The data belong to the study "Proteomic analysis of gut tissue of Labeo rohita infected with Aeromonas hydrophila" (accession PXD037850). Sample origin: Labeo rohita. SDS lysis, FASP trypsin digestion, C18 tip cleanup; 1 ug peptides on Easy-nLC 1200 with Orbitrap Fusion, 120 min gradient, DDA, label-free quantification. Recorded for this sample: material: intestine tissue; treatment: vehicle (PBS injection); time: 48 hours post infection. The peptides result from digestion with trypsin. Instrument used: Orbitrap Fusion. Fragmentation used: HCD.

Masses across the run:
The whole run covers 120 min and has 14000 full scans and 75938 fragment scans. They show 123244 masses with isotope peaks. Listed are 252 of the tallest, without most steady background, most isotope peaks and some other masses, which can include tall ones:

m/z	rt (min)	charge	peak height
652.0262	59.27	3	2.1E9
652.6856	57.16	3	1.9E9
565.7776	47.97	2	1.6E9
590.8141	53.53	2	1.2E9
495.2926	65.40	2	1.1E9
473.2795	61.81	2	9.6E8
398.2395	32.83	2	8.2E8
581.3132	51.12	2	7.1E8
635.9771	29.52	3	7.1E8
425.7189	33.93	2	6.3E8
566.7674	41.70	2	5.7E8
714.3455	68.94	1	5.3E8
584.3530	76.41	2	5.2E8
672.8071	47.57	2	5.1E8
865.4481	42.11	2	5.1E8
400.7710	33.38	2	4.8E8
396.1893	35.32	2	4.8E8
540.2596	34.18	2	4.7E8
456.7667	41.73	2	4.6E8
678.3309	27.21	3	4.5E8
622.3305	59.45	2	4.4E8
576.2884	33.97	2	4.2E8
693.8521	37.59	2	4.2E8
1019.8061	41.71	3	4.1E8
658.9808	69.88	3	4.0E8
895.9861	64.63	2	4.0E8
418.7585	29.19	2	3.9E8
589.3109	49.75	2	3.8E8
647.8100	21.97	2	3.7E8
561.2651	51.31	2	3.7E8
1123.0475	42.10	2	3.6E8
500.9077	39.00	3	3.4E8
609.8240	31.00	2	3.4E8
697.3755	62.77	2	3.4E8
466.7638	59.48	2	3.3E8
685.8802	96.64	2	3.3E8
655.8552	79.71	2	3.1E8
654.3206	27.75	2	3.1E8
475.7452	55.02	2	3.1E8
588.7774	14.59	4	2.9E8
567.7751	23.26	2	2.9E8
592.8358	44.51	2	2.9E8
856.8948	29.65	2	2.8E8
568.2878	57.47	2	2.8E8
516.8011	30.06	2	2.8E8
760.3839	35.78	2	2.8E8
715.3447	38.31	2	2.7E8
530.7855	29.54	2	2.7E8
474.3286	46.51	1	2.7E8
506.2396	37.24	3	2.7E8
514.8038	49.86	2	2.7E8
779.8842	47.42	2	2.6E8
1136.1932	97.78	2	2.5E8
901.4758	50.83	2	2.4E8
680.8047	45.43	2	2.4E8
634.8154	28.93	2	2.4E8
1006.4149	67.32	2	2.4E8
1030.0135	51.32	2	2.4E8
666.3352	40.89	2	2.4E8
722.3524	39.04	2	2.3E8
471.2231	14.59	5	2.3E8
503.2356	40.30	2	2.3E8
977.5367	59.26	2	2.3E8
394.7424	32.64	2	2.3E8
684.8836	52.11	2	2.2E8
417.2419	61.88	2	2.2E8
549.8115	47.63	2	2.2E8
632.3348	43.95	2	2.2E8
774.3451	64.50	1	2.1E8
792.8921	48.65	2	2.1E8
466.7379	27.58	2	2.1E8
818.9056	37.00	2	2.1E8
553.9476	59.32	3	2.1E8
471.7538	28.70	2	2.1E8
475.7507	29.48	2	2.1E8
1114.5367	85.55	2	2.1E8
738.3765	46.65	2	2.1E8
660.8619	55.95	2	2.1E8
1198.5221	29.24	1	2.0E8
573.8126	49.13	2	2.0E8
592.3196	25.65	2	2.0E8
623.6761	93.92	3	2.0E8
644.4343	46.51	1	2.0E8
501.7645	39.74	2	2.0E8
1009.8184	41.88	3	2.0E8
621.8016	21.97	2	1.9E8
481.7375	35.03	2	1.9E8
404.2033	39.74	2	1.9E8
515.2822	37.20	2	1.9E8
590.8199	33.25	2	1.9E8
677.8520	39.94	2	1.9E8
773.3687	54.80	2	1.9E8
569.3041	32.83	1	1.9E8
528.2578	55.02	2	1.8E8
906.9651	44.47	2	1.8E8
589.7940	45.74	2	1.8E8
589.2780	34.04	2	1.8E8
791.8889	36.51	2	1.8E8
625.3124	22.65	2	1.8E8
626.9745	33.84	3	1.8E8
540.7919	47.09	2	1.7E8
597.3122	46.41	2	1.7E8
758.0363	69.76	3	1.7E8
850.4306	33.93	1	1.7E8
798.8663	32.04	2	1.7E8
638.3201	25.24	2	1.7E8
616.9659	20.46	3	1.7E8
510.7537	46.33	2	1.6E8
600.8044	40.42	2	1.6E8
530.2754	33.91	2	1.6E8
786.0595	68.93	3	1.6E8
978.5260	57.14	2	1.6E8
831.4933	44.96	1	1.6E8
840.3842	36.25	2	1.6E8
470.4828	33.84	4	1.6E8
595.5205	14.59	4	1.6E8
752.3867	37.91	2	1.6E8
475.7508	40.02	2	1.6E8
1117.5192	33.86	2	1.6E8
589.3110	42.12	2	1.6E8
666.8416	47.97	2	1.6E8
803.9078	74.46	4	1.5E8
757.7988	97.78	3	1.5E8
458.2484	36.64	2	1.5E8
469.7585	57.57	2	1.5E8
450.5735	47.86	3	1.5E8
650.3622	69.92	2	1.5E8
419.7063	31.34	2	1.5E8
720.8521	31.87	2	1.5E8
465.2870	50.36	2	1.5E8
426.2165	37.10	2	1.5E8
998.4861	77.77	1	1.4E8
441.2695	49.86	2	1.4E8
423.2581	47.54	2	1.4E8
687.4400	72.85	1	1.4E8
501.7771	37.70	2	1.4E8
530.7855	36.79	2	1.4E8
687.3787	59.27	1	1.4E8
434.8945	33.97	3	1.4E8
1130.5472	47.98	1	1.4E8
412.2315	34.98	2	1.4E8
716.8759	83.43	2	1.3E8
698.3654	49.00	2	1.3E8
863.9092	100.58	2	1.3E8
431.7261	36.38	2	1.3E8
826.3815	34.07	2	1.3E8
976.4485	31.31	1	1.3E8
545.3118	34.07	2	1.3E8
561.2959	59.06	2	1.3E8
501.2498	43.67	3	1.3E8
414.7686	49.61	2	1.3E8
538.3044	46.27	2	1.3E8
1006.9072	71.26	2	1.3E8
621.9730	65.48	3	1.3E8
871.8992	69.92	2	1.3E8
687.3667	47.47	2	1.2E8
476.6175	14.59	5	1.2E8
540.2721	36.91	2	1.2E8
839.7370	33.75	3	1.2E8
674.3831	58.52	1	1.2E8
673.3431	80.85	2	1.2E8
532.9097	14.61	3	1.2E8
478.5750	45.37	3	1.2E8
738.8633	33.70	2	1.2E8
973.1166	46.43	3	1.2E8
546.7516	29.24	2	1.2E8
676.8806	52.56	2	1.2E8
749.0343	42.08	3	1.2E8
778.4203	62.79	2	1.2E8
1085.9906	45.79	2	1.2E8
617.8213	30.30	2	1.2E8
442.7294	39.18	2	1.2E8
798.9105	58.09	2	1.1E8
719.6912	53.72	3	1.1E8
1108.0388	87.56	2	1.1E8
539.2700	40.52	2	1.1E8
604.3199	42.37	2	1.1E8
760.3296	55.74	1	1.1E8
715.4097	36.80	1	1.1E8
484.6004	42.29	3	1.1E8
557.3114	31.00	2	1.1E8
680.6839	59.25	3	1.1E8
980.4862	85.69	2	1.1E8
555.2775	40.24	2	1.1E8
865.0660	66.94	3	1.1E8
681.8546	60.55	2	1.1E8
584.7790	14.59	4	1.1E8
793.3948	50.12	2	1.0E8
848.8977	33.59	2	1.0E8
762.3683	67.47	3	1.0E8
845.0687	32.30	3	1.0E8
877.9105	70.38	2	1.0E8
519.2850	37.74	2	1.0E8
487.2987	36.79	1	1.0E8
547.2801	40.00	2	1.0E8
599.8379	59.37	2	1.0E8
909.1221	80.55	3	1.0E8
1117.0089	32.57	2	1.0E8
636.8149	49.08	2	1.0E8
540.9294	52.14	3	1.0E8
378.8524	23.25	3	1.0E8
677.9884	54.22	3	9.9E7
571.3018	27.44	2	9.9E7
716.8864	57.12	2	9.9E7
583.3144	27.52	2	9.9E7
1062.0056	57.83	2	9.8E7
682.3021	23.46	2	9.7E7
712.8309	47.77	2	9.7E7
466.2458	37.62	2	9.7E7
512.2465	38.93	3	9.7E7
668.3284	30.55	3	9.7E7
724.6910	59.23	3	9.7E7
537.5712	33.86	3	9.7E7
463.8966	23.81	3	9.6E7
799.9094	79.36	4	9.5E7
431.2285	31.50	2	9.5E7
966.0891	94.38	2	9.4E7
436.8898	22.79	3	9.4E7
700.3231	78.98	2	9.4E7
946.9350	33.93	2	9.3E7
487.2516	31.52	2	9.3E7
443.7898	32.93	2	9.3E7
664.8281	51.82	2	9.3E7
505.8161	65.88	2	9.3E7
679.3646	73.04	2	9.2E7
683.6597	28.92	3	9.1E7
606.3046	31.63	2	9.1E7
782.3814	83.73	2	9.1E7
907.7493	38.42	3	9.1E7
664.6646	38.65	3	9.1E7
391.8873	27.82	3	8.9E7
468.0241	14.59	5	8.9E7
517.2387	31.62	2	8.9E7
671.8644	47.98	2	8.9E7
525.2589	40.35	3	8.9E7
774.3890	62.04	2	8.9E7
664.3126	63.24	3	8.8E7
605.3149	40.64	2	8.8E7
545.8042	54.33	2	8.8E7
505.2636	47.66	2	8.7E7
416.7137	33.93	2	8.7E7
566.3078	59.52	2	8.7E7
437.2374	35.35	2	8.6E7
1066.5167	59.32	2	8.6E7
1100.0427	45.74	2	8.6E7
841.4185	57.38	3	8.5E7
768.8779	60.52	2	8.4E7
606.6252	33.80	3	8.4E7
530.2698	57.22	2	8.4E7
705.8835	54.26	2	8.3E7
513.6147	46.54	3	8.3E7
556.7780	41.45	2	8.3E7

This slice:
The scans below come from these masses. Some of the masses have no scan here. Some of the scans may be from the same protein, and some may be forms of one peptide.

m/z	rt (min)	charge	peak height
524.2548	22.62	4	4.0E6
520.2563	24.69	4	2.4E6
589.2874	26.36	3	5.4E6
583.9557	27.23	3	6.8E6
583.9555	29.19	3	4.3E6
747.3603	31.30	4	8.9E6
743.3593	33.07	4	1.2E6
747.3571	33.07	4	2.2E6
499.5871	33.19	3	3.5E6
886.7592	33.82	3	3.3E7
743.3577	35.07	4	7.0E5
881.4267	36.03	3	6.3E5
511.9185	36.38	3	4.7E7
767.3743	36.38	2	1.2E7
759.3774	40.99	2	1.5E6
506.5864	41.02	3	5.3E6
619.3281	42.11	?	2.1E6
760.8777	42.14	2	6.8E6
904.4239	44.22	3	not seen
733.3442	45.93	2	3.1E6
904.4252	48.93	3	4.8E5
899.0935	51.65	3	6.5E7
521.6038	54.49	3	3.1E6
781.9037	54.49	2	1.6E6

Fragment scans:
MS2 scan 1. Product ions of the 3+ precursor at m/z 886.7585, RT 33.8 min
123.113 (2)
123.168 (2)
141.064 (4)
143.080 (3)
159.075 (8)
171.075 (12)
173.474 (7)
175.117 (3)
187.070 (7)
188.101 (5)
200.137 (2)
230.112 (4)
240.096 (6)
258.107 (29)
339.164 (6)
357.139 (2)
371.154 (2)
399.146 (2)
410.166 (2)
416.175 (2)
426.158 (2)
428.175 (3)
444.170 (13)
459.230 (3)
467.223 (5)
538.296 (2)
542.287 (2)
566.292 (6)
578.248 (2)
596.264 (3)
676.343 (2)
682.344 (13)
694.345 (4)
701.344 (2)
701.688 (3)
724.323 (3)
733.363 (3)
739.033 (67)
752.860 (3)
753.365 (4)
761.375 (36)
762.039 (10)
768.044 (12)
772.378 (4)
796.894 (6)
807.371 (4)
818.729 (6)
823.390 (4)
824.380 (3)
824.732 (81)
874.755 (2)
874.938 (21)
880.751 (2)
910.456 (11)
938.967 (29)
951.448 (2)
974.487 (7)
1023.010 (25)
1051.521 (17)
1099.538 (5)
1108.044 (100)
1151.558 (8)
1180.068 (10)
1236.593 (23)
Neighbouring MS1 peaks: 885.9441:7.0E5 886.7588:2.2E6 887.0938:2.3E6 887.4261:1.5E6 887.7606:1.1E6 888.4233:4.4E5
Peptide: GEP[+15.9949]GSP[+15.9949]GPAGAVGAP[+15.9949]GPNGPSGAVGRP[+15.9949]GNR 0.75
Annotated peaks:
- 143.080: int(P[+15.9949]G-CO)
- 159.075: a2+
- 171.075: int(P[+15.9949]G)
- 175.117: y1+
- 187.070: b2+
- 240.096: int(P[+15.9949]GS-H2O)
- 258.107: int(P[+15.9949]GS)
- 339.164: int(P[+15.9949]GPA)
- 357.139: b4+
- 371.154: int(P[+15.9949]GSP[+15.9949])
- 416.175: a5+
- 426.158: b5-H2O+
- 428.175: int(P[+15.9949]GSP[+15.9949]G)
- 444.170: b5+
- 459.230: y4+
- 467.223: int(P[+15.9949]GPAGA)
- 542.287: y11++
- 676.343: y14++
- 752.860: y16-NH3++
- 753.365: y16-NH3++ iso1
- 761.375: y16++
- 796.894: y17++
- 824.732: y28+++
- 874.938: y19++
- 880.751: p-H2O+++
- 910.456: y20++
- 938.967: y21++
- 974.487: y22++
- 1023.010: y23++
- 1051.521: y24++
- 1099.538: y25-NH3++
- 1108.044: y25++
- 1151.558: y26++
- 1180.068: y27++
- 1236.593: y28++

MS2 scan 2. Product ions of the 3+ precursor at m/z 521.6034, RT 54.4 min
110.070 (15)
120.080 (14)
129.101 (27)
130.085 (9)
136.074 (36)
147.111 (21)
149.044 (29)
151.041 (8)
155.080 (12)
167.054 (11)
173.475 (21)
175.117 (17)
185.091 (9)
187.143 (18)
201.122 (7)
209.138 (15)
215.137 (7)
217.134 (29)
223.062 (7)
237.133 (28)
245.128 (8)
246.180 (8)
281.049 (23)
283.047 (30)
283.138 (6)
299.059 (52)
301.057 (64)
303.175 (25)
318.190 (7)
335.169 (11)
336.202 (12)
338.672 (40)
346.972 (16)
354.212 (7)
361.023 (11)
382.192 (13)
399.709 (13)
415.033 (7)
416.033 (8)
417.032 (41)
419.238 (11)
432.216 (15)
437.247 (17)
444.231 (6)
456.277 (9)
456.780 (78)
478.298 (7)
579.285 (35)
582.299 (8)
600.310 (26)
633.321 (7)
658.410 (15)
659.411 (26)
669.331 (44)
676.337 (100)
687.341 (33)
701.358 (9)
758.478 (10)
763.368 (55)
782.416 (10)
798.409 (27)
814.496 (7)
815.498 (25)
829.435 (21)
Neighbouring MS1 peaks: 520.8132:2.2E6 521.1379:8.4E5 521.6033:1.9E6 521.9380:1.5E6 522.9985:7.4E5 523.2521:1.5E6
Peptide: HVVTYSISPFEQR 0.99
Annotated peaks:
- 110.070: imm(H)
- 120.080: imm(F)
- 136.074: imm(Y)
- 175.117: y1+
- 185.091: int(SP)
- 201.122: int(VT)
- 209.138: a2+
- 237.133: b2+
- 245.128: int(PF)
- 303.175: y2+
- 318.190: b3-H2O+
- 335.169: b6-H2O++
- 336.202: b3+
- 338.672: y5++
- 382.192: y6++
- 419.238: b4-H2O+
- 432.216: y3+
- 437.247: b4+
- 444.231: b8++
- 579.285: y4+
- 582.299: b5-H2O+
- 600.310: b5+
- 669.331: b6-H2O+
- 676.337: y5+
- 687.341: b6+
- 763.368: y6+
- 782.416: b7-H2O+

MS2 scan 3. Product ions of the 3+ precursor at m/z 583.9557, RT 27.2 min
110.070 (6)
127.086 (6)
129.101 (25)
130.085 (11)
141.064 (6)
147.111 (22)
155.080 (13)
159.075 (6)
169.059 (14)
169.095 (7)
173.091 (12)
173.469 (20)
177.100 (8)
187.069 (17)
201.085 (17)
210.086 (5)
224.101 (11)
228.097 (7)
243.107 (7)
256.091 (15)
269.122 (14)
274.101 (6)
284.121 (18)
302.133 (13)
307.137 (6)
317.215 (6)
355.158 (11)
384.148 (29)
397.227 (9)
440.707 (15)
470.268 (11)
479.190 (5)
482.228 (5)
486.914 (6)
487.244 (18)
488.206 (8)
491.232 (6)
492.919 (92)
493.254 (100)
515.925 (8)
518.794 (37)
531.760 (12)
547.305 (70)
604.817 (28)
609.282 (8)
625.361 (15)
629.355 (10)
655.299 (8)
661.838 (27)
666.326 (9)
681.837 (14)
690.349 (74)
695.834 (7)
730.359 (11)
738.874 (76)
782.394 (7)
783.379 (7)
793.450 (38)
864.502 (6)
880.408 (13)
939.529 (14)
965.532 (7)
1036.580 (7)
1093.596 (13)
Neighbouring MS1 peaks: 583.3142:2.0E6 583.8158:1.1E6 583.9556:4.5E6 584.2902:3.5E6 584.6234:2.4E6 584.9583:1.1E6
Peptide: EGSPGNDGPPGRP[+15.9949]GAAGLK 0.65
Annotated peaks:
- 127.086: int(PG-CO)
- 129.101: y1-H2O+
- 130.085: y1-NH3+
- 147.111: y1+
- 155.080: int(PG)
- 159.075: a2+
- 169.059: b2-H2O+
- 187.069: b2+
- 256.091: b3-H2O+
- 269.122: int(PGN)
- 274.101: b3+
- 317.215: y3+
- 384.148: int(PGND)
- 470.268: y10++
- 492.919: y16+++
- 493.254: y16+++ iso1
- 518.794: y11++
- 547.305: y12++
- 604.817: y13++
- 629.355: y7+
- 661.838: y14++
- 681.837: y15-NH3++
- 690.349: y15++
- 730.359: y16-NH3++
- 738.874: y16++
- 782.394: y17++
- 939.529: y10+
- 1036.580: y11+
- 1093.596: y12+

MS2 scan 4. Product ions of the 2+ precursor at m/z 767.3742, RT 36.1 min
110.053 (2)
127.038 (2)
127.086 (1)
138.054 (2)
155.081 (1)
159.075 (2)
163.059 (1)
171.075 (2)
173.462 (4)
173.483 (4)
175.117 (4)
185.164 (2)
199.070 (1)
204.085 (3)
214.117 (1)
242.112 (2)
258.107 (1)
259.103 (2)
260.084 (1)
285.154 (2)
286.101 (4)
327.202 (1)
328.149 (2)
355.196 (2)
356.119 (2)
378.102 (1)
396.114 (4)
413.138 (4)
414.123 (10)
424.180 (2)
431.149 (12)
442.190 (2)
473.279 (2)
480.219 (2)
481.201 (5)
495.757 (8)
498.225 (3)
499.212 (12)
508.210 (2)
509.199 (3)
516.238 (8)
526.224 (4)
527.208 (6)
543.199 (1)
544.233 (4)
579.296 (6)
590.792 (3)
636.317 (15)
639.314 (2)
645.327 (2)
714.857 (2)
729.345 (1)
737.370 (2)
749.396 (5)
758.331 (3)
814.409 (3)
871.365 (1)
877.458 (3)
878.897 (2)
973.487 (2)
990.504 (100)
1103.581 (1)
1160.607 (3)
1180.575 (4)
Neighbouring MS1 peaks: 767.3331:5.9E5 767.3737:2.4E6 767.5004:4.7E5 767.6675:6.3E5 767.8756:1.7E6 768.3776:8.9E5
Peptide: DGSNGIP[+15.9949]GAIGPP[+15.9949]GHR 0.70
Annotated peaks:
- 127.086: int(GP-CO)
- 155.081: int(GP)
- 171.075: int(P[+15.9949]G)
- 175.117: y1+
- 242.112: int(P[+15.9949]GA)
- 259.103: int(GSN)
- 260.084: b3+
- 285.154: int(NGI)
- 355.196: int(IP[+15.9949]GA)
- 356.119: b4-H2O+
- 413.138: b5-H2O+
- 414.123: b5-NH3+
- 431.149: b5+
- 495.757: y10++
- 516.238: a6+
- 526.224: b6-H2O+
- 527.208: b6-NH3+
- 544.233: b6+
- 579.296: y5+
- 636.317: y6+
- 749.396: y7+
- 877.458: y9+
- 990.504: y10+
- 1103.581: y11+
- 1160.607: y12+

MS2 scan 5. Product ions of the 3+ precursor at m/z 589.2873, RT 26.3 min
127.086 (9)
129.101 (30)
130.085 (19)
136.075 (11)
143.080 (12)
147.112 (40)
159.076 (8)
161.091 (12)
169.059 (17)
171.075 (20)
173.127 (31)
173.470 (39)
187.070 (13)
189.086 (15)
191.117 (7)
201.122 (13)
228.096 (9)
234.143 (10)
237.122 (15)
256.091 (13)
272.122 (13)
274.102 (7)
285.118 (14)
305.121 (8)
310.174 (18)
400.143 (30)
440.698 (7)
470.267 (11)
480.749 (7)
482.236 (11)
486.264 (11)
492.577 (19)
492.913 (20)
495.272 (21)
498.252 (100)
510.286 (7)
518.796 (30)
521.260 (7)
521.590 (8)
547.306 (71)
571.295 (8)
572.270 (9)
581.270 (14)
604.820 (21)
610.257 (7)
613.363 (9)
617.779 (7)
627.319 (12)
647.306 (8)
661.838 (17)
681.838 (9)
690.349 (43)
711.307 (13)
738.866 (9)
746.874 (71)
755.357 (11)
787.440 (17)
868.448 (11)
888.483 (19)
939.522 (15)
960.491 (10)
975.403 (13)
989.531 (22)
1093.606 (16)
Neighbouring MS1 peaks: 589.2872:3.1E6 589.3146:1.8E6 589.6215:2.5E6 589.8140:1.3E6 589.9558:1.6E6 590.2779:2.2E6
Peptide: EGSP[+15.9949]GNDGPP[+15.9949]GRPGAAGLK 0.70
Annotated peaks:
- 129.101: y1-H2O+
- 130.085: y1-NH3+
- 147.112: y1+
- 159.076: a2+
- 169.059: b2-H2O+
- 187.070: b2+
- 256.091: b3-H2O+
- 274.102: b3+
- 285.118: int(P[+15.9949]GN)
- 400.143: int(P[+15.9949]GND)
- 470.267: y10++
- 498.252: y16+++
- 510.286: y11-NH3++
- 518.796: y11++
- 547.306: y12++
- 604.820: y13++
- 613.363: y7+
- 661.838: y14++
- 681.838: y15-NH3++
- 690.349: y15++
- 746.874: y16++
- 939.522: y10+
- 1093.606: y12+

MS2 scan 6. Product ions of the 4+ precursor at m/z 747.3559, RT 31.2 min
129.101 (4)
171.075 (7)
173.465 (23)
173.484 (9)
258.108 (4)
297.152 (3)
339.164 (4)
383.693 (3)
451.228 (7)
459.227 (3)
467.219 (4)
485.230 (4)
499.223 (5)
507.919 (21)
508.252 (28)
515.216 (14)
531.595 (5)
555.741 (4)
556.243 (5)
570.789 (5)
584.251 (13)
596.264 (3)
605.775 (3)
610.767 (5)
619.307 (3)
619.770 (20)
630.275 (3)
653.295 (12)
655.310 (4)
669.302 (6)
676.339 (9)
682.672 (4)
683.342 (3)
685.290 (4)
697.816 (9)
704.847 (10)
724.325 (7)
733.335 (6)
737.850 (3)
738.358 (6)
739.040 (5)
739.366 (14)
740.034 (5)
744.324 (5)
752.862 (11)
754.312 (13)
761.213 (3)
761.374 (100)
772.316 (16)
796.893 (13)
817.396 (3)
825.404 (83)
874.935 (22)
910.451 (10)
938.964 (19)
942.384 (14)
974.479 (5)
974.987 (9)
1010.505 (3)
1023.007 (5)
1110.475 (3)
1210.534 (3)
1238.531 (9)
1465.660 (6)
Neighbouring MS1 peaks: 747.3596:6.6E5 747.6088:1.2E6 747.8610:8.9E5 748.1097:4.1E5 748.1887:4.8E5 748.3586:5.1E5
Peptide: GDRGEP[+15.9949]GSP[+15.9949]GPAGAVGAP[+15.9949]GPNGPSGAVGRP[+15.9949]GNR 0.40
Annotated peaks:
- 171.075: int(P[+15.9949]G)
- 258.108: int(P[+15.9949]GS)
- 297.152: int(PAGA)
- 339.164: int(P[+15.9949]GPA)
- 451.228: y14+++
- 459.227: y4+
- 467.219: int(P[+15.9949]GPAGA)
- 507.919: y16+++
- 508.252: y16+++ iso1
- 515.216: b5+
- 531.595: y17+++
- 555.741: b12++
- 556.243: b12++ iso1
- 570.789: y12++
- 584.251: b13++
- 610.767: b14-H2O++
- 619.307: y13-NH3++
- 619.770: b14++
- 669.302: b15++
- 676.339: y14++
- 685.290: b7+
- 697.816: b16++
- 704.847: y15++
- 724.325: b17-H2O++
- 733.335: b17++
- 739.040: y25+++
- 744.324: a8+
- 752.862: y16-NH3++
- 754.312: b8-H2O+
- 761.374: y16++
- 772.316: b8+
- 796.893: y17++
- 825.404: y18++
- 874.935: y19++
- 910.451: y20++
- 938.964: y21++
- 942.384: b10+
- 974.479: y22++
- 974.987: y22++ iso1
- 1023.007: y23++
- 1110.475: b12+
- 1210.534: a14+
- 1238.531: b14+
- 1465.660: b17+

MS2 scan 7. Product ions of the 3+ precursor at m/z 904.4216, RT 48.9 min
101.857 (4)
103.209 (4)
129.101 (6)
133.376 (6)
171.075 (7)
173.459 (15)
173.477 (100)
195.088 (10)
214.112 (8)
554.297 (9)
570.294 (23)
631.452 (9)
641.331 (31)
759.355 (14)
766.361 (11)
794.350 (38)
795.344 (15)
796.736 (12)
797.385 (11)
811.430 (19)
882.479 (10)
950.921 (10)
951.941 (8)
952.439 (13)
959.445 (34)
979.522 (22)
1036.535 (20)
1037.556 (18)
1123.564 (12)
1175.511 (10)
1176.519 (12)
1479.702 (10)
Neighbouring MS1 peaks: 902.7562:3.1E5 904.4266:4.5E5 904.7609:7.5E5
Peptide: GHP[+15.9949]GLQGMP[+15.9949]GPNGPSGDSGPAGIAGP[+15.9949]AGPR 0.15; or GHP[+15.9949]GLQGMP[+15.9949]GPNGPSGDSGPAGIAGPAGP[+15.9949]R 0.15
Too few site-determining ions to place the modification firmly.
Annotated peaks (top candidate):
- 171.075: int(P[+15.9949]G)
- 195.088: b2+
- 570.294: y6+
- 641.331: y7+
- 766.361: a8+
- 794.350: b8+
- 811.430: y9+
- 882.479: y10+
- 950.921: b21++
- 959.445: y22++
- 979.522: y11+
- 1036.535: y12+
- 1123.564: y13+
- 1175.511: b12+
- 1176.519: b12+ iso1
- 1479.702: y17+

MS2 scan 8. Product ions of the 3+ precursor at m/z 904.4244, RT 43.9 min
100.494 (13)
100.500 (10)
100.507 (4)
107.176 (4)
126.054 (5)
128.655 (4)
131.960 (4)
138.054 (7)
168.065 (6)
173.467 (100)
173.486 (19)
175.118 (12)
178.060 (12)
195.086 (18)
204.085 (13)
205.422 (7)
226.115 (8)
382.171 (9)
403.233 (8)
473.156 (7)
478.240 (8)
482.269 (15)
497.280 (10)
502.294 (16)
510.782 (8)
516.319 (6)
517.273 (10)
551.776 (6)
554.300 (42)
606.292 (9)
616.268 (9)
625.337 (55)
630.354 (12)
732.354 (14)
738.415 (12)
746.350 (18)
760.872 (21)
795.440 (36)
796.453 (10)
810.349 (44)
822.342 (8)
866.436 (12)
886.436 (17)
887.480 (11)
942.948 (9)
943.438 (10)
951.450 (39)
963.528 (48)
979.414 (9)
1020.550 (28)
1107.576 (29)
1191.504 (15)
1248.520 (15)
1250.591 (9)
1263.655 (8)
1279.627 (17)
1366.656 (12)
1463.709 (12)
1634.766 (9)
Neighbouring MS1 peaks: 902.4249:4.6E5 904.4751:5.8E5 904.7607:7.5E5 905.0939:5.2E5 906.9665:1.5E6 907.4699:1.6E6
Peptide: GHP[+15.9949]GLQGM[+15.9949]P[+15.9949]GPNGPSGDSGPAGIAGPAGPR 0.65
Annotated peaks:
- 175.118: y1+
- 195.086: b2+
- 226.115: int(GPA)
- 382.171: int(P[+15.9949]GPN)
- 478.240: b5+
- 482.269: y11++
- 497.280: y5+
- 510.782: y12++
- 554.300: y6+
- 606.292: b6+
- 616.268: int(P[+15.9949]GLQGM[+15.9949])
- 625.337: y7+
- 732.354: y17++
- 738.415: y8+
- 746.350: b8-CH4SO+
- 760.872: y18++
- 795.440: y9+
- 810.349: b8+
- 942.948: y22-NH3++
- 951.450: y22++
- 963.528: y11+
- 1020.550: y12+
- 1107.576: y13+
- 1191.504: b12+
- 1248.520: b13+
- 1279.627: y15+
- 1366.656: y16+
- 1463.709: y17+
- 1634.766: y19+

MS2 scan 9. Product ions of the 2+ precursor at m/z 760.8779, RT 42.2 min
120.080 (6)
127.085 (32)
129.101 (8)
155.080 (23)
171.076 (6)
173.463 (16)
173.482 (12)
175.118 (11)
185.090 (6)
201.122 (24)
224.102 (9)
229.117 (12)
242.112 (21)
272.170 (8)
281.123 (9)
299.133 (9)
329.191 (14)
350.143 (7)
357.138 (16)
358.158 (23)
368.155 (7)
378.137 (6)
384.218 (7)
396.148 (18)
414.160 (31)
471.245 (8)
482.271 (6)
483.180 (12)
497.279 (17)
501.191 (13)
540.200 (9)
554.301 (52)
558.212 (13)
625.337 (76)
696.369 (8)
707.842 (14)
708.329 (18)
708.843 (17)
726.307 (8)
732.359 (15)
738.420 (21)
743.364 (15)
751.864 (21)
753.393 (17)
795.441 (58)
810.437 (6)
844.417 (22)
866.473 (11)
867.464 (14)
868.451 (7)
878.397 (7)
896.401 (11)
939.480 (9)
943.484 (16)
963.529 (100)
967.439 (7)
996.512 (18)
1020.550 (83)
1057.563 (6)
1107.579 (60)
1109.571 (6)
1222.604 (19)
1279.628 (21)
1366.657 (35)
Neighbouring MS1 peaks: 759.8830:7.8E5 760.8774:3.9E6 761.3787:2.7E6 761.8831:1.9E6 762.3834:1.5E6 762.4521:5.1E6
Peptide: GPSGDSGPAGIAGPAGPR 0.99
Annotated peaks:
- 127.085: a2+
- 155.080: b2+
- 175.118: y1+
- 185.090: int(PS)
- 224.102: b3-H2O+
- 242.112: b3+
- 272.170: y2+
- 281.123: b4-H2O+
- 299.133: b4+
- 329.191: y3+
- 357.138: int(PSGD)
- 396.148: b5-H2O+
- 414.160: b5+
- 482.271: y11++
- 483.180: b6-H2O+
- 497.279: y5+
- 501.191: b6+
- 540.200: b7-H2O+
- 554.301: y6+
- 558.212: b7+
- 625.337: y7+
- 726.307: b9+
- 732.359: y17++
- 738.420: y8+
- 751.864: p-H2O++
- 795.441: y9+
- 866.473: y10+
- 878.397: b11-H2O+
- 896.401: b11+
- 963.529: y11+
- 967.439: b12+
- 1020.550: y12+
- 1107.579: y13+
- 1222.604: y14+
- 1279.628: y15+
- 1366.657: y16+

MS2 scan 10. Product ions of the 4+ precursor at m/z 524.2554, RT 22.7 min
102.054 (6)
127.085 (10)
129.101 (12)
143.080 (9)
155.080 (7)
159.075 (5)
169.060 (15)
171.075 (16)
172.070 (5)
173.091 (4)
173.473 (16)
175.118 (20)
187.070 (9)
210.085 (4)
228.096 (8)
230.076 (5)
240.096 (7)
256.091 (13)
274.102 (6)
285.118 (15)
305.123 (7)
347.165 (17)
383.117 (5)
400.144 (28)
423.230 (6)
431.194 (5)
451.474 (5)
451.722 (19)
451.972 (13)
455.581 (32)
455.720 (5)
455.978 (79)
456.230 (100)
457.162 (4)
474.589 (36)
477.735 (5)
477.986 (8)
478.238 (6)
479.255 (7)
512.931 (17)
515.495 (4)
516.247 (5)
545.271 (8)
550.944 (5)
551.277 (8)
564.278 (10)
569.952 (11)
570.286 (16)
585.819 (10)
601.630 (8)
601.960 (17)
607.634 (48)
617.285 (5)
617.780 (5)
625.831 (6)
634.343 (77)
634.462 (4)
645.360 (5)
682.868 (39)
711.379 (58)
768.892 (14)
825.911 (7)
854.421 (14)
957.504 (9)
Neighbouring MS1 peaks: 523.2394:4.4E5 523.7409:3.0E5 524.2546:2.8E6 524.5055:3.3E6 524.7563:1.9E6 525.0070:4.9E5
Peptide: EGSP[+15.9949]GNDGPPGRP[+15.9949]GAAGLKGDR 0.75
Annotated peaks:
- 102.054: a1+
- 127.085: int(GP-CO)
- 143.080: int(AA)
- 155.080: int(GP)
- 159.075: a2+
- 169.060: b2-H2O+
- 171.075: int(P[+15.9949]G)
- 172.070: int(GN)
- 175.118: y1+
- 187.070: b2+
- 230.076: int(ND)
- 256.091: b3-H2O+
- 274.102: b3+
- 285.118: int(P[+15.9949]GN)
- 347.165: y3+
- 400.144: int(P[+15.9949]GND)
- 423.230: y13+++
- 455.581: y14+++
- 455.978: y19++++
- 456.230: y19++++ iso1
- 457.162: int(P[+15.9949]GNDG)
- 474.589: y15+++
- 477.735: y20++++
- 477.986: y20++++ iso1
- 478.238: y20++++ iso2
- 479.255: y10++
- 512.931: y16+++
- 550.944: y17+++
- 551.277: y17+++ iso1
- 569.952: y18+++
- 570.286: y18+++ iso1
- 585.819: y12++
- 607.634: y19+++
- 625.831: y13-NH3++
- 634.343: y13++
- 645.360: y6+
- 682.868: y14++
- 711.379: y15++
- 768.892: y16++
- 825.911: y17++
- 854.421: y18++
- 957.504: y10+

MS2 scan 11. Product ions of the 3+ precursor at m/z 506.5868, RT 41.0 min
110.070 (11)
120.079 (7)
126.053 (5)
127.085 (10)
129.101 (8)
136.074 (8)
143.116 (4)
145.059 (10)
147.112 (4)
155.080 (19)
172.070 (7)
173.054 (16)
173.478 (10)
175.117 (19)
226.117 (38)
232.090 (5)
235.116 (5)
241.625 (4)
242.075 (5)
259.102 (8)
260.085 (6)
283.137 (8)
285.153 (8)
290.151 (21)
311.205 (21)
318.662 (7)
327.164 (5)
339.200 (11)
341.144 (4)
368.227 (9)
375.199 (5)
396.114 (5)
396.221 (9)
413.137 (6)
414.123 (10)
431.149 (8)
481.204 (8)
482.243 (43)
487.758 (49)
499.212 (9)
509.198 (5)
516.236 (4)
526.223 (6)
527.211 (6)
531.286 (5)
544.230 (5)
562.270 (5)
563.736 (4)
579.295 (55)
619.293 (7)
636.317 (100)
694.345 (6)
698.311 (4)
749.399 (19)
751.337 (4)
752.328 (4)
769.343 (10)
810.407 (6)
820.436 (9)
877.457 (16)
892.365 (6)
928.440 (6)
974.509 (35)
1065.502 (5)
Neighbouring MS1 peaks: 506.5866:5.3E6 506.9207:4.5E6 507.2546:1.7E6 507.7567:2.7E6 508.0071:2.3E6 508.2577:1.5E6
Peptide: DGSNGIPGAIGPP[+15.9949]GHR 0.75
Annotated peaks:
- 110.070: imm(H)
- 127.085: int(PG-CO)
- 145.059: a2+
- 155.080: int(PG)
- 172.070: int(NG)
- 173.054: b2+
- 175.117: y1+
- 226.117: int(PGA)
- 232.090: a3+
- 241.625: y4++
- 242.075: b3-H2O+
- 259.102: int(GSN)
- 260.085: b3+
- 285.153: int(NGI)
- 290.151: y5++
- 318.662: y6++
- 339.200: int(IPGA)
- 396.221: int(PGAIG)
- 413.137: b5-H2O+
- 414.123: b5-NH3+
- 431.149: b5+
- 482.243: y4+
- 487.758: y10++
- 516.236: a6+
- 526.223: b6-H2O+
- 527.211: b6-NH3+
- 544.230: b6+
- 562.270: y5-NH3+
- 579.295: y5+
- 619.293: y6-NH3+
- 636.317: y6+
- 698.311: b8+
- 749.399: y7+
- 751.337: b9-H2O+
- 769.343: b9+
- 820.436: y8+
- 877.457: y9+
- 974.509: y10+

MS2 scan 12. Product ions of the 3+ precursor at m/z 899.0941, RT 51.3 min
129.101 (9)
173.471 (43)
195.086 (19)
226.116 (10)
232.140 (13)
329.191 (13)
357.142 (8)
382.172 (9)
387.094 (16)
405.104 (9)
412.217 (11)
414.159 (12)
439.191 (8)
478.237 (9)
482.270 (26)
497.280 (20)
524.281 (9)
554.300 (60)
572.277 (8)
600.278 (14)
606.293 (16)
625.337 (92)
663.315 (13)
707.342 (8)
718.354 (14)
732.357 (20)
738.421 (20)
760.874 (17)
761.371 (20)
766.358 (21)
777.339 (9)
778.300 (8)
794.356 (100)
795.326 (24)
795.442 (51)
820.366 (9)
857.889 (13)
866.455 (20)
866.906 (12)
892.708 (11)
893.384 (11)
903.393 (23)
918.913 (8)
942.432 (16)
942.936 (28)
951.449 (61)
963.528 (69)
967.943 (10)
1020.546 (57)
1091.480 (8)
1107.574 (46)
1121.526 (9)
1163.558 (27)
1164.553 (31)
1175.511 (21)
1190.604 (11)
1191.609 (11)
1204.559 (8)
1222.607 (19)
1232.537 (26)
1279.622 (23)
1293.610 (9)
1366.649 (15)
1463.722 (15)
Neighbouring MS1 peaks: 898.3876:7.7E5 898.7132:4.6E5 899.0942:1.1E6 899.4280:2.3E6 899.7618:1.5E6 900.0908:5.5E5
Against scan 9, this peptide measures about 1174.52 Da heavier. Recurring here: scan 9's y11+, y11++, y12+, y13+, y14+, y15+, y16+ and y17++.
Peptide: GHP[+15.9949]GLQGMP[+15.9949]GPNGPSGDSGPAGIAGPAGPR 0.65
Annotated peaks:
- 195.086: b2+
- 226.116: int(GPA)
- 329.191: y3+
- 382.172: int(P[+15.9949]GPN)
- 412.217: int(P[+15.9949]GLQ)
- 439.191: int(P[+15.9949]GPNG)
- 478.237: b5+
- 482.270: y11++
- 497.280: y5+
- 554.300: y6+
- 600.278: int(P[+15.9949]GLQGM)
- 606.293: b6+
- 625.337: y7+
- 663.315: b7+
- 732.357: y17++
- 738.421: y8+
- 760.874: y18++
- 761.371: y18++ iso1
- 766.358: a8+
- 794.356: b8+
- 795.442: y9+
- 942.936: y22-NH3++
- 951.449: y22++
- 963.528: y11+
- 1020.546: y12+
- 1091.480: b25-NH3++
- 1107.574: y13+
- 1175.511: b12+
- 1222.607: y14+
- 1232.537: b13+
- 1279.622: y15+
- 1366.649: y16+
- 1463.722: y17+

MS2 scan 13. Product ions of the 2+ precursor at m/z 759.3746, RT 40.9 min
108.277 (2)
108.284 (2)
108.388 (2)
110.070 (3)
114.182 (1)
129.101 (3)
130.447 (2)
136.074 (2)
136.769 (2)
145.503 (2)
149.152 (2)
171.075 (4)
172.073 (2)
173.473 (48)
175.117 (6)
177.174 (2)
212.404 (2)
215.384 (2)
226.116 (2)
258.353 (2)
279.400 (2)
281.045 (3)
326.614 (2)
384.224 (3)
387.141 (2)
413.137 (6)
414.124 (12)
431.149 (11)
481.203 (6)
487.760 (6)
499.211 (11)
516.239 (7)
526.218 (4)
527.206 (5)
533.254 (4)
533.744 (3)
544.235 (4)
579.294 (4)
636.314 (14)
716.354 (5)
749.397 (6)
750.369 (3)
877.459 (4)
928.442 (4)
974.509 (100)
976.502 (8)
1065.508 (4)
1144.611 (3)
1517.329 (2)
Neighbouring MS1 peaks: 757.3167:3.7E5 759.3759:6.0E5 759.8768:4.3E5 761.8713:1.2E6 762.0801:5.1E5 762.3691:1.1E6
Peptide: DGSNGIPGAIGPP[+15.9949]GHR 0.70
Annotated peaks:
- 110.070: imm(H)
- 171.075: int(P[+15.9949]G)
- 175.117: y1+
- 226.116: int(PGA)
- 413.137: b5-H2O+
- 414.124: b5-NH3+
- 431.149: b5+
- 487.760: y10++
- 516.239: a6+
- 526.218: b6-H2O+
- 527.206: b6-NH3+
- 544.235: b6+
- 579.294: y5+
- 636.314: y6+
- 749.397: y7+
- 750.369: p-H2O++
- 877.459: y9+
- 974.509: y10+
- 1144.611: y12+

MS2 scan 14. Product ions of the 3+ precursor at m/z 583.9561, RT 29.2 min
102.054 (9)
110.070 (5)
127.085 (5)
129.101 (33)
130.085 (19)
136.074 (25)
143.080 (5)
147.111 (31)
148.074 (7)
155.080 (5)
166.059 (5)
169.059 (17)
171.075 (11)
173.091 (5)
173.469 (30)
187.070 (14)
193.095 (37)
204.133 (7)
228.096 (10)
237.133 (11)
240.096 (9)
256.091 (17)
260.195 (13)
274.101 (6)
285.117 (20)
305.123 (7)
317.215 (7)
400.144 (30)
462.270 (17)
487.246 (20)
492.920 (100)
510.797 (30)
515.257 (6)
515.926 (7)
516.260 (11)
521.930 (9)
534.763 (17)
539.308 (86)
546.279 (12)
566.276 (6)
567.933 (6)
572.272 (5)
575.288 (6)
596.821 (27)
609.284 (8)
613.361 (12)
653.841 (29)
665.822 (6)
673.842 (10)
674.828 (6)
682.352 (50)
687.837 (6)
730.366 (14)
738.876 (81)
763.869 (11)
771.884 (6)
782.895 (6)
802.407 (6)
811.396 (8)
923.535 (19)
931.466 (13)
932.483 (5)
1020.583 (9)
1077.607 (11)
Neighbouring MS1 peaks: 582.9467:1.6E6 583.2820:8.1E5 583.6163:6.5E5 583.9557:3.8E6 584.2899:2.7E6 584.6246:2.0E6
Peptide: EGSP[+15.9949]GNDGPPGRPGAAGLK 0.90
Annotated peaks:
- 102.054: a1+
- 127.085: int(GP-CO)
- 129.101: y1-H2O+
- 130.085: y1-NH3+
- 143.080: int(AA)
- 147.111: y1+
- 155.080: int(GP)
- 169.059: b2-H2O+
- 171.075: int(P[+15.9949]G)
- 187.070: b2+
- 256.091: b3-H2O+
- 260.195: y2+
- 274.101: b3+
- 285.117: int(P[+15.9949]GN)
- 317.215: y3+
- 400.144: int(P[+15.9949]GND)
- 462.270: y10++
- 492.920: y16+++
- 510.797: y11++
- 521.930: y17+++
- 539.308: y12++
- 596.821: y13++
- 613.361: y7+
- 653.841: y14++
- 673.842: y15-NH3++
- 682.352: y15++
- 730.366: y16-NH3++
- 738.876: y16++
- 923.535: y10+
- 1020.583: y11+
- 1077.607: y12+

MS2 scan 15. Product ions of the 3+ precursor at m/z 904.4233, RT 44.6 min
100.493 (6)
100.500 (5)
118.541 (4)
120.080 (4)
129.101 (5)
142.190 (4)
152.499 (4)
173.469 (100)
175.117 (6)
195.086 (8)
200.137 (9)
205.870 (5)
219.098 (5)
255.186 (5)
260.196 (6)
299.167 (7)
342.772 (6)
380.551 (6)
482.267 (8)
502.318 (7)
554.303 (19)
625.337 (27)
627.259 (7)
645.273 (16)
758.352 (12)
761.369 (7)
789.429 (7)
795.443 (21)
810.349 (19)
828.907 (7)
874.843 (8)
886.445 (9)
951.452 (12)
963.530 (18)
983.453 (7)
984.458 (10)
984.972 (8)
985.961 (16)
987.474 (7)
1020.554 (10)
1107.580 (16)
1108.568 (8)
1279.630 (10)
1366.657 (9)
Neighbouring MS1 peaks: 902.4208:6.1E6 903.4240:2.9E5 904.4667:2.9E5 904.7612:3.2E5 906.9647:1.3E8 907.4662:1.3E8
Peptide: GHP[+15.9949]GLQGM[+15.9949]P[+15.9949]GPNGPSGDSGPAGIAGPAGPR 0.30
Annotated peaks:
- 175.117: y1+
- 195.086: b2+
- 299.167: int(GLQ)
- 482.267: y11++
- 554.303: y6+
- 625.337: y7+
- 795.443: y9+
- 810.349: b8+
- 951.452: y22++
- 963.530: y11+
- 1020.554: y12+
- 1107.580: y13+
- 1279.630: y15+
- 1366.657: y16+

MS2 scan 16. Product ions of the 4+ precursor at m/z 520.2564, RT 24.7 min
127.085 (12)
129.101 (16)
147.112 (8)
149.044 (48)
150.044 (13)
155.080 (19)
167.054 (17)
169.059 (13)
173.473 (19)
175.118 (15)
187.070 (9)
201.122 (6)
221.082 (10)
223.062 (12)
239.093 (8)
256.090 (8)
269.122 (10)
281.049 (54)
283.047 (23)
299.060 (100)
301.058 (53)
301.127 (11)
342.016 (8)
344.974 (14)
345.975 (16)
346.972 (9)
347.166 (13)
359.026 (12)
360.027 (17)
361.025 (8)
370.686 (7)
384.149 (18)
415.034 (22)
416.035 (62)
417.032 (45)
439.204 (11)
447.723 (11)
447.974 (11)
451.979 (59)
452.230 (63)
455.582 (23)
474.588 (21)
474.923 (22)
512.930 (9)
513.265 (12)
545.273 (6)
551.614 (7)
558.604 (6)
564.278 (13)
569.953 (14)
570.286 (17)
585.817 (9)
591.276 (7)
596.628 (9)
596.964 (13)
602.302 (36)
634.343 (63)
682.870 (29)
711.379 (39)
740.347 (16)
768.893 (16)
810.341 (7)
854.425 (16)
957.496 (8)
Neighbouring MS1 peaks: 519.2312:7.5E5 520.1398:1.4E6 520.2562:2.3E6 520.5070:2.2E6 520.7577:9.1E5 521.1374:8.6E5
Peptide: EGSPGNDGPPGRP[+15.9949]GAAGLKGDR 0.65
Annotated peaks:
- 169.059: b2-H2O+
- 175.118: y1+
- 187.070: b2+
- 256.090: b3-H2O+
- 269.122: int(PGN)
- 347.166: y3+
- 384.149: int(PGND)
- 451.979: y19++++
- 452.230: y19++++ iso1
- 455.582: y14+++
- 474.588: y15+++
- 474.923: y15+++ iso1
- 512.930: y16+++
- 513.265: y16+++ iso1
- 569.953: y18+++
- 570.286: y18+++ iso1
- 585.817: y12++
- 602.302: y19+++
- 634.343: y13++
- 682.870: y14++
- 711.379: y15++
- 768.893: y16++
- 854.425: y18++
- 957.496: y10+

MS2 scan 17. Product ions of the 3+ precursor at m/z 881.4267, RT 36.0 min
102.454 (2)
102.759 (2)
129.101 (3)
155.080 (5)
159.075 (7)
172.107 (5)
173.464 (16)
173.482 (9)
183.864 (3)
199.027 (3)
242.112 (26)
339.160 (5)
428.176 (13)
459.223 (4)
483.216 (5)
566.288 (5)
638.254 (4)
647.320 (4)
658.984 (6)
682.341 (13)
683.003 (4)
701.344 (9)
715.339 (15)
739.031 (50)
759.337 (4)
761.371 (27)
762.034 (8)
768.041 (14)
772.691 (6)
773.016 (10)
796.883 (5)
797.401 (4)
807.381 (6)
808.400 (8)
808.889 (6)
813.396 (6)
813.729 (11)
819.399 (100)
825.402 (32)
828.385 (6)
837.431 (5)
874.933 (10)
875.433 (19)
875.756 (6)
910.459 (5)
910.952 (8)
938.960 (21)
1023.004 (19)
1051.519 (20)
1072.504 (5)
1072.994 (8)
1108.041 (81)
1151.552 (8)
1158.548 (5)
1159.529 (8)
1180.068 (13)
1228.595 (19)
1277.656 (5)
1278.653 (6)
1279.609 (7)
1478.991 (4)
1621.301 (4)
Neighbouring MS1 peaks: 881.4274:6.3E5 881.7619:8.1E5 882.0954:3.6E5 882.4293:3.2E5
Peptide: GEPGSP[+15.9949]GPAGAVGAP[+15.9949]GPNGPSGAVGRP[+15.9949]GNR 0.35
Annotated peaks:
- 155.080: int(PG)
- 159.075: a2+
- 242.112: int(PGS)
- 339.160: int(P[+15.9949]GPA)
- 428.176: b5+
- 459.223: y4+
- 761.371: y16++
- 796.883: y17++
- 819.399: y28+++
- 825.402: y18++
- 874.933: y19++
- 875.433: y19++ iso1
- 875.756: p-NH3+++
- 910.459: y20++
- 938.960: y21++
- 1023.004: y23++
- 1051.519: y24++
- 1108.041: y25++
- 1151.552: y26++
- 1180.068: y27++
- 1228.595: y28++

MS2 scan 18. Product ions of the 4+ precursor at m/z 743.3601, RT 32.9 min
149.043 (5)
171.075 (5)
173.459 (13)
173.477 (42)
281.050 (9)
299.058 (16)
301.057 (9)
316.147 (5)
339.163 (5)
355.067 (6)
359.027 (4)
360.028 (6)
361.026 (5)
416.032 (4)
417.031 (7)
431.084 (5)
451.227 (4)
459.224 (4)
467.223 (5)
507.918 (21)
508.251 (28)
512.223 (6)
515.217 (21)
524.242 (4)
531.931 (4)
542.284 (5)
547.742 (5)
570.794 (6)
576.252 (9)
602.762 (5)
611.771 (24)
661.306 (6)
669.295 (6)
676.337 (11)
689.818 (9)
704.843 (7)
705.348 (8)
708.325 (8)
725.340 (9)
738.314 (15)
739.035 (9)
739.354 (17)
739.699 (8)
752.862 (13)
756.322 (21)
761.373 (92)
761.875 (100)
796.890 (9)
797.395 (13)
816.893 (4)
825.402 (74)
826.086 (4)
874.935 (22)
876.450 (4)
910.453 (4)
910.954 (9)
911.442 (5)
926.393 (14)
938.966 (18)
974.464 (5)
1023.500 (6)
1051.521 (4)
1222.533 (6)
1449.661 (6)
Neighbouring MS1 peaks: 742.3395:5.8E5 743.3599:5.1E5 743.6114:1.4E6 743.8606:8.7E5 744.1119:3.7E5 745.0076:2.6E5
Peptide: GDRGEPGSP[+15.9949]GPAGAVGAP[+15.9949]GPNGPSGAVGRP[+15.9949]GNR 0.75
Annotated peaks:
- 171.075: int(P[+15.9949]G)
- 339.163: int(P[+15.9949]GPA)
- 451.227: y14+++
- 459.224: y4+
- 467.223: int(P[+15.9949]GPAGA)
- 507.918: y16+++
- 508.251: y16+++ iso1
- 512.223: b11++
- 515.217: b5+
- 542.284: y11++
- 547.742: b12++
- 570.794: y12++
- 576.252: b13++
- 602.762: b14-H2O++
- 611.771: b14++
- 661.306: b15++
- 669.295: b7+
- 676.337: y14++
- 689.818: b16++
- 704.843: y15++
- 705.348: y15++ iso1
- 725.340: b17++
- 738.314: b8-H2O+
- 739.035: y25+++
- 752.862: y16-NH3++
- 756.322: b8+
- 761.373: y16++
- 761.875: y16++ iso1
- 796.890: y17++
- 797.395: y17++ iso1
- 816.893: y18-NH3++
- 825.402: y18++
- 874.935: y19++
- 910.453: y20++
- 910.954: y20++ iso1
- 926.393: b10+
- 938.966: y21++
- 1051.521: y24++
- 1222.533: b14+
- 1449.661: b17+

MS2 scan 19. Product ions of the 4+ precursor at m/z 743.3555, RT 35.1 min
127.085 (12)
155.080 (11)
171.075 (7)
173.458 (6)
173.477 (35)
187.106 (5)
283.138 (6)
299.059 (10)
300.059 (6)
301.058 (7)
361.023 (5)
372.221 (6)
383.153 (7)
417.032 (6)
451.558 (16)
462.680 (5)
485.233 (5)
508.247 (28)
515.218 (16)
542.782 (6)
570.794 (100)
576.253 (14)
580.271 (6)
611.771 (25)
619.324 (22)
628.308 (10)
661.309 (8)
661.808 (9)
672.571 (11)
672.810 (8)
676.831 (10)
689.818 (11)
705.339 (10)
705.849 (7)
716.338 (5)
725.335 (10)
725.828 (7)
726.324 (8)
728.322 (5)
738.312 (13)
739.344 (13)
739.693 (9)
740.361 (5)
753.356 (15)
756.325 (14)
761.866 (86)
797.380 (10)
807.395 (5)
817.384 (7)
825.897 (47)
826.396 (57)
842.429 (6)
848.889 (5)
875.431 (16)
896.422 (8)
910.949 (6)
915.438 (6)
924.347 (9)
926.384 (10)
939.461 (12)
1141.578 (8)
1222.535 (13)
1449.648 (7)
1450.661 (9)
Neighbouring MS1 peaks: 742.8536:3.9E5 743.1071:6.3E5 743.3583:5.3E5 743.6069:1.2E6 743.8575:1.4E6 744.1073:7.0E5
Peptide: GDRGEPGSP[+15.9949]GPAGAVGAP[+15.9949]GPNGPSGAVGRP[+15.9949]GNR 0.35
Annotated peaks:
- 283.138: int(GPAG)
- 515.218: b5+
- 570.794: y12++
- 576.253: b13++
- 611.771: b14++
- 661.309: b15++
- 661.808: b15++ iso1
- 689.818: b16++
- 716.338: b17-H2O++
- 725.335: b17++
- 738.312: b8-H2O+
- 756.325: b8+
- 926.384: b10+
- 1222.535: b14+
- 1449.648: b17+
- 1450.661: b17+ iso1

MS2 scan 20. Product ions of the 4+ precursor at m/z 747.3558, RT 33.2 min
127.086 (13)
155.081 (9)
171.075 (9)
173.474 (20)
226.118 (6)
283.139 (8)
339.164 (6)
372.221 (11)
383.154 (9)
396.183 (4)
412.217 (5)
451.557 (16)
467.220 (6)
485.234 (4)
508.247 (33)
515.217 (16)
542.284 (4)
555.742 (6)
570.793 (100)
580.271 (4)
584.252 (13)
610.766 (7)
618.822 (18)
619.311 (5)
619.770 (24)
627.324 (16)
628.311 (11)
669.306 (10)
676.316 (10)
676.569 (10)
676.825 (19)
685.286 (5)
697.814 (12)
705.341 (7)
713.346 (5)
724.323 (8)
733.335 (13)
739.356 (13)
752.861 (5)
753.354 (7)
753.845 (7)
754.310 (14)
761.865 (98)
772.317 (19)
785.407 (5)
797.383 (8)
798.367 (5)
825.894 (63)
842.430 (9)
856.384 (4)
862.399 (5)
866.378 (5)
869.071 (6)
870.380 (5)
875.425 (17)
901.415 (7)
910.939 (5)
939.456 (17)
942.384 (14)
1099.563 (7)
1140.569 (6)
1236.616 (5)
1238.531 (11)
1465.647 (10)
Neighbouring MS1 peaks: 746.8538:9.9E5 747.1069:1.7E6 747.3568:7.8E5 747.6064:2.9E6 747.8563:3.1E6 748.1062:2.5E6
Peptide: GDRGEP[+15.9949]GSP[+15.9949]GPAGAVGAP[+15.9949]GPNGPSGAVGRP[+15.9949]GNR 0.35
Annotated peaks:
- 226.118: int(GPA)
- 283.139: int(GPAG)
- 339.164: int(P[+15.9949]GPA)
- 396.183: int(P[+15.9949]GPAG)
- 412.217: int(PSGAV)
- 467.220: int(P[+15.9949]GPAGA)
- 515.217: b5+
- 542.284: y11++
- 555.742: b12++
- 570.793: y12++
- 584.252: b13++
- 610.766: b14-H2O++
- 619.770: b14++
- 669.306: b15++
- 685.286: b7+
- 697.814: b16++
- 724.323: b17-H2O++
- 733.335: b17++
- 752.861: y16-NH3++
- 754.310: b8-H2O+
- 772.317: b8+
- 942.384: b10+
- 1238.531: b14+
- 1465.647: b17+

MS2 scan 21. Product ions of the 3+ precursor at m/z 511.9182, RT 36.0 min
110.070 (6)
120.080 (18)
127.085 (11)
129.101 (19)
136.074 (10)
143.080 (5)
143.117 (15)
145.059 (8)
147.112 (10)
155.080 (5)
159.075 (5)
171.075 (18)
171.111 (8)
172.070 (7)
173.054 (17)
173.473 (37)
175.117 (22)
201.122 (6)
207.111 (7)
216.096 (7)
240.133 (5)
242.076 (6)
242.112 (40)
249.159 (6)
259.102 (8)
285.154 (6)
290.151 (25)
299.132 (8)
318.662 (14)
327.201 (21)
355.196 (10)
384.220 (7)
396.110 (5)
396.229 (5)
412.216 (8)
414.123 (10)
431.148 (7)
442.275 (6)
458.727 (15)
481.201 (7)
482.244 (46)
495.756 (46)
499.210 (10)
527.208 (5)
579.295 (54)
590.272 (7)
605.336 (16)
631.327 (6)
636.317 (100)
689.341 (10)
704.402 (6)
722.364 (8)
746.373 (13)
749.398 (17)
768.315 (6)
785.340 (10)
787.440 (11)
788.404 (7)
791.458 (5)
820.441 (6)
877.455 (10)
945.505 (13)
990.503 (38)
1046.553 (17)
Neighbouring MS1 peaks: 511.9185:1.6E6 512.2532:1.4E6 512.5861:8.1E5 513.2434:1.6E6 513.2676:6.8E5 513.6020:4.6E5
Peptide: DGSNGIP[+15.9949]GAIGPP[+15.9949]GHR 0.75
Annotated peaks:
- 110.070: imm(H)
- 127.085: int(GP-CO)
- 143.080: int(P[+15.9949]G-CO)
- 143.117: int(GI-CO)
- 145.059: a2+
- 155.080: int(GP)
- 171.075: int(P[+15.9949]G)
- 171.111: int(GI)
- 172.070: int(NG)
- 173.054: b2+
- 175.117: y1+
- 242.076: b3-H2O+
- 242.112: int(P[+15.9949]GA)
- 259.102: int(GSN)
- 285.154: int(NGI)
- 290.151: y5++
- 318.662: y6++
- 355.196: int(IP[+15.9949]GA)
- 412.216: int(P[+15.9949]GAIG)
- 414.123: b5-NH3+
- 431.148: b5+
- 482.244: y4+
- 495.756: y10++
- 527.208: b6-NH3+
- 579.295: y5+
- 636.317: y6+
- 749.398: y7+
- 768.315: b9-NH3+
- 785.340: b9+
- 820.441: y8+
- 877.455: y9+
- 990.503: y10+

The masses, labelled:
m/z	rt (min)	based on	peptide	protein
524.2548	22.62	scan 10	EGSP[+15.9949]GNDGPPGRP[+15.9949]GAAGLKGDR (uncertain)	Collagen alpha-2(I) chain (A0ABQ8LQA5), if the peptide is right
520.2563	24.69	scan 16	EGSPGNDGPPGRP[+15.9949]GAAGLKGDR (uncertain)	Collagen alpha-2(I) chain (A0ABQ8LQA5), if the peptide is right
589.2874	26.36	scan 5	EGSP[+15.9949]GNDGPP[+15.9949]GRPGAAGLK (uncertain)	Collagen alpha-2(I) chain (A0ABQ8LQA5), if the peptide is right
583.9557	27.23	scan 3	EGSPGNDGPPGRP[+15.9949]GAAGLK (uncertain)	Collagen alpha-2(I) chain (A0ABQ8LQA5), if the peptide is right
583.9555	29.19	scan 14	EGSP[+15.9949]GNDGPPGRPGAAGLK	Collagen alpha-2(I) chain (A0ABQ8LQA5)
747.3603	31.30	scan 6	GDRGEP[+15.9949]GSP[+15.9949]GPAGAVGAP[+15.9949]GPNGPSGAVGRP[+15.9949]GNR (only a guess)	Collagen alpha-2(I) chain (A0ABQ8LQA5), if the peptide is right
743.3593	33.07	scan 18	GDRGEPGSP[+15.9949]GPAGAVGAP[+15.9949]GPNGPSGAVGRP[+15.9949]GNR (uncertain)	Collagen alpha-2(I) chain (A0ABQ8LQA5), if the peptide is right
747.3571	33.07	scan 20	GDRGEP[+15.9949]GSP[+15.9949]GPAGAVGAP[+15.9949]GPNGPSGAVGRP[+15.9949]GNR (only a guess)	Collagen alpha-2(I) chain (A0ABQ8LQA5), if the peptide is right
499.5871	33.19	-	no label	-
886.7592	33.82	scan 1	GEP[+15.9949]GSP[+15.9949]GPAGAVGAP[+15.9949]GPNGPSGAVGRP[+15.9949]GNR (uncertain)	Collagen alpha-2(I) chain (A0ABQ8LQA5), if the peptide is right
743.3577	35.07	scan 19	GDRGEPGSP[+15.9949]GPAGAVGAP[+15.9949]GPNGPSGAVGRP[+15.9949]GNR (only a guess)	Collagen alpha-2(I) chain (A0ABQ8LQA5), if the peptide is right
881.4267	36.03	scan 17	GEPGSP[+15.9949]GPAGAVGAP[+15.9949]GPNGPSGAVGRP[+15.9949]GNR (only a guess)	Collagen alpha-2(I) chain (A0ABQ8LQA5), if the peptide is right
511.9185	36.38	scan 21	DGSNGIP[+15.9949]GAIGPP[+15.9949]GHR (uncertain)	Collagen alpha-2(I) chain (A0ABQ8LQA5), if the peptide is right
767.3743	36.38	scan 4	DGSNGIP[+15.9949]GAIGPP[+15.9949]GHR (uncertain)	Collagen alpha-2(I) chain (A0ABQ8LQA5), if the peptide is right
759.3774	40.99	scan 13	DGSNGIPGAIGPP[+15.9949]GHR (uncertain)	Collagen alpha-2(I) chain (A0ABQ8LQA5), if the peptide is right
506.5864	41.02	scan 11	DGSNGIPGAIGPP[+15.9949]GHR (uncertain)	Collagen alpha-2(I) chain (A0ABQ8LQA5), if the peptide is right
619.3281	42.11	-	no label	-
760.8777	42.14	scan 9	GPSGDSGPAGIAGPAGPR	Collagen alpha-2(I) chain (A0ABQ8LQA5)
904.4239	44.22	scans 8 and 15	GHP[+15.9949]GLQGM[+15.9949]P[+15.9949]GPNGPSGDSGPAGIAGPAGPR (uncertain)	Collagen alpha-2(I) chain (A0ABQ8LQA5), if the peptide is right
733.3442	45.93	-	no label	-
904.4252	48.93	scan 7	GHP[+15.9949]GLQGMP[+15.9949]GPNGPSGDSGPAGIAGP[+15.9949]AGPR (only a guess)	Collagen alpha-2(I) chain (A0ABQ8LQA5), if the peptide is right
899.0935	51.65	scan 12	GHP[+15.9949]GLQGMP[+15.9949]GPNGPSGDSGPAGIAGPAGPR (uncertain)	Collagen alpha-2(I) chain (A0ABQ8LQA5), if the peptide is right
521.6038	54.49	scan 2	HVVTYSISPFEQR	Cytochrome b-c1 complex subunit 8 (A0A498N3N1)
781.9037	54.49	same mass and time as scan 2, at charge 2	HVVTYSISPFEQR	Cytochrome b-c1 complex subunit 8 (A0A498N3N1)

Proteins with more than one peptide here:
- Scans 9 and 14: 2 peptides of Collagen alpha-2(I) chain (H4Q32_006144, A0ABQ8LQA5). These scans cover residues 922-940 and 1031-1048 of its 1357 residues. Scans 1, 3, 4, 5, 6, 7, 8, 10, 11, 12, 13, 15, 16, 17, 18, 19, 20 and 21 may belong here too.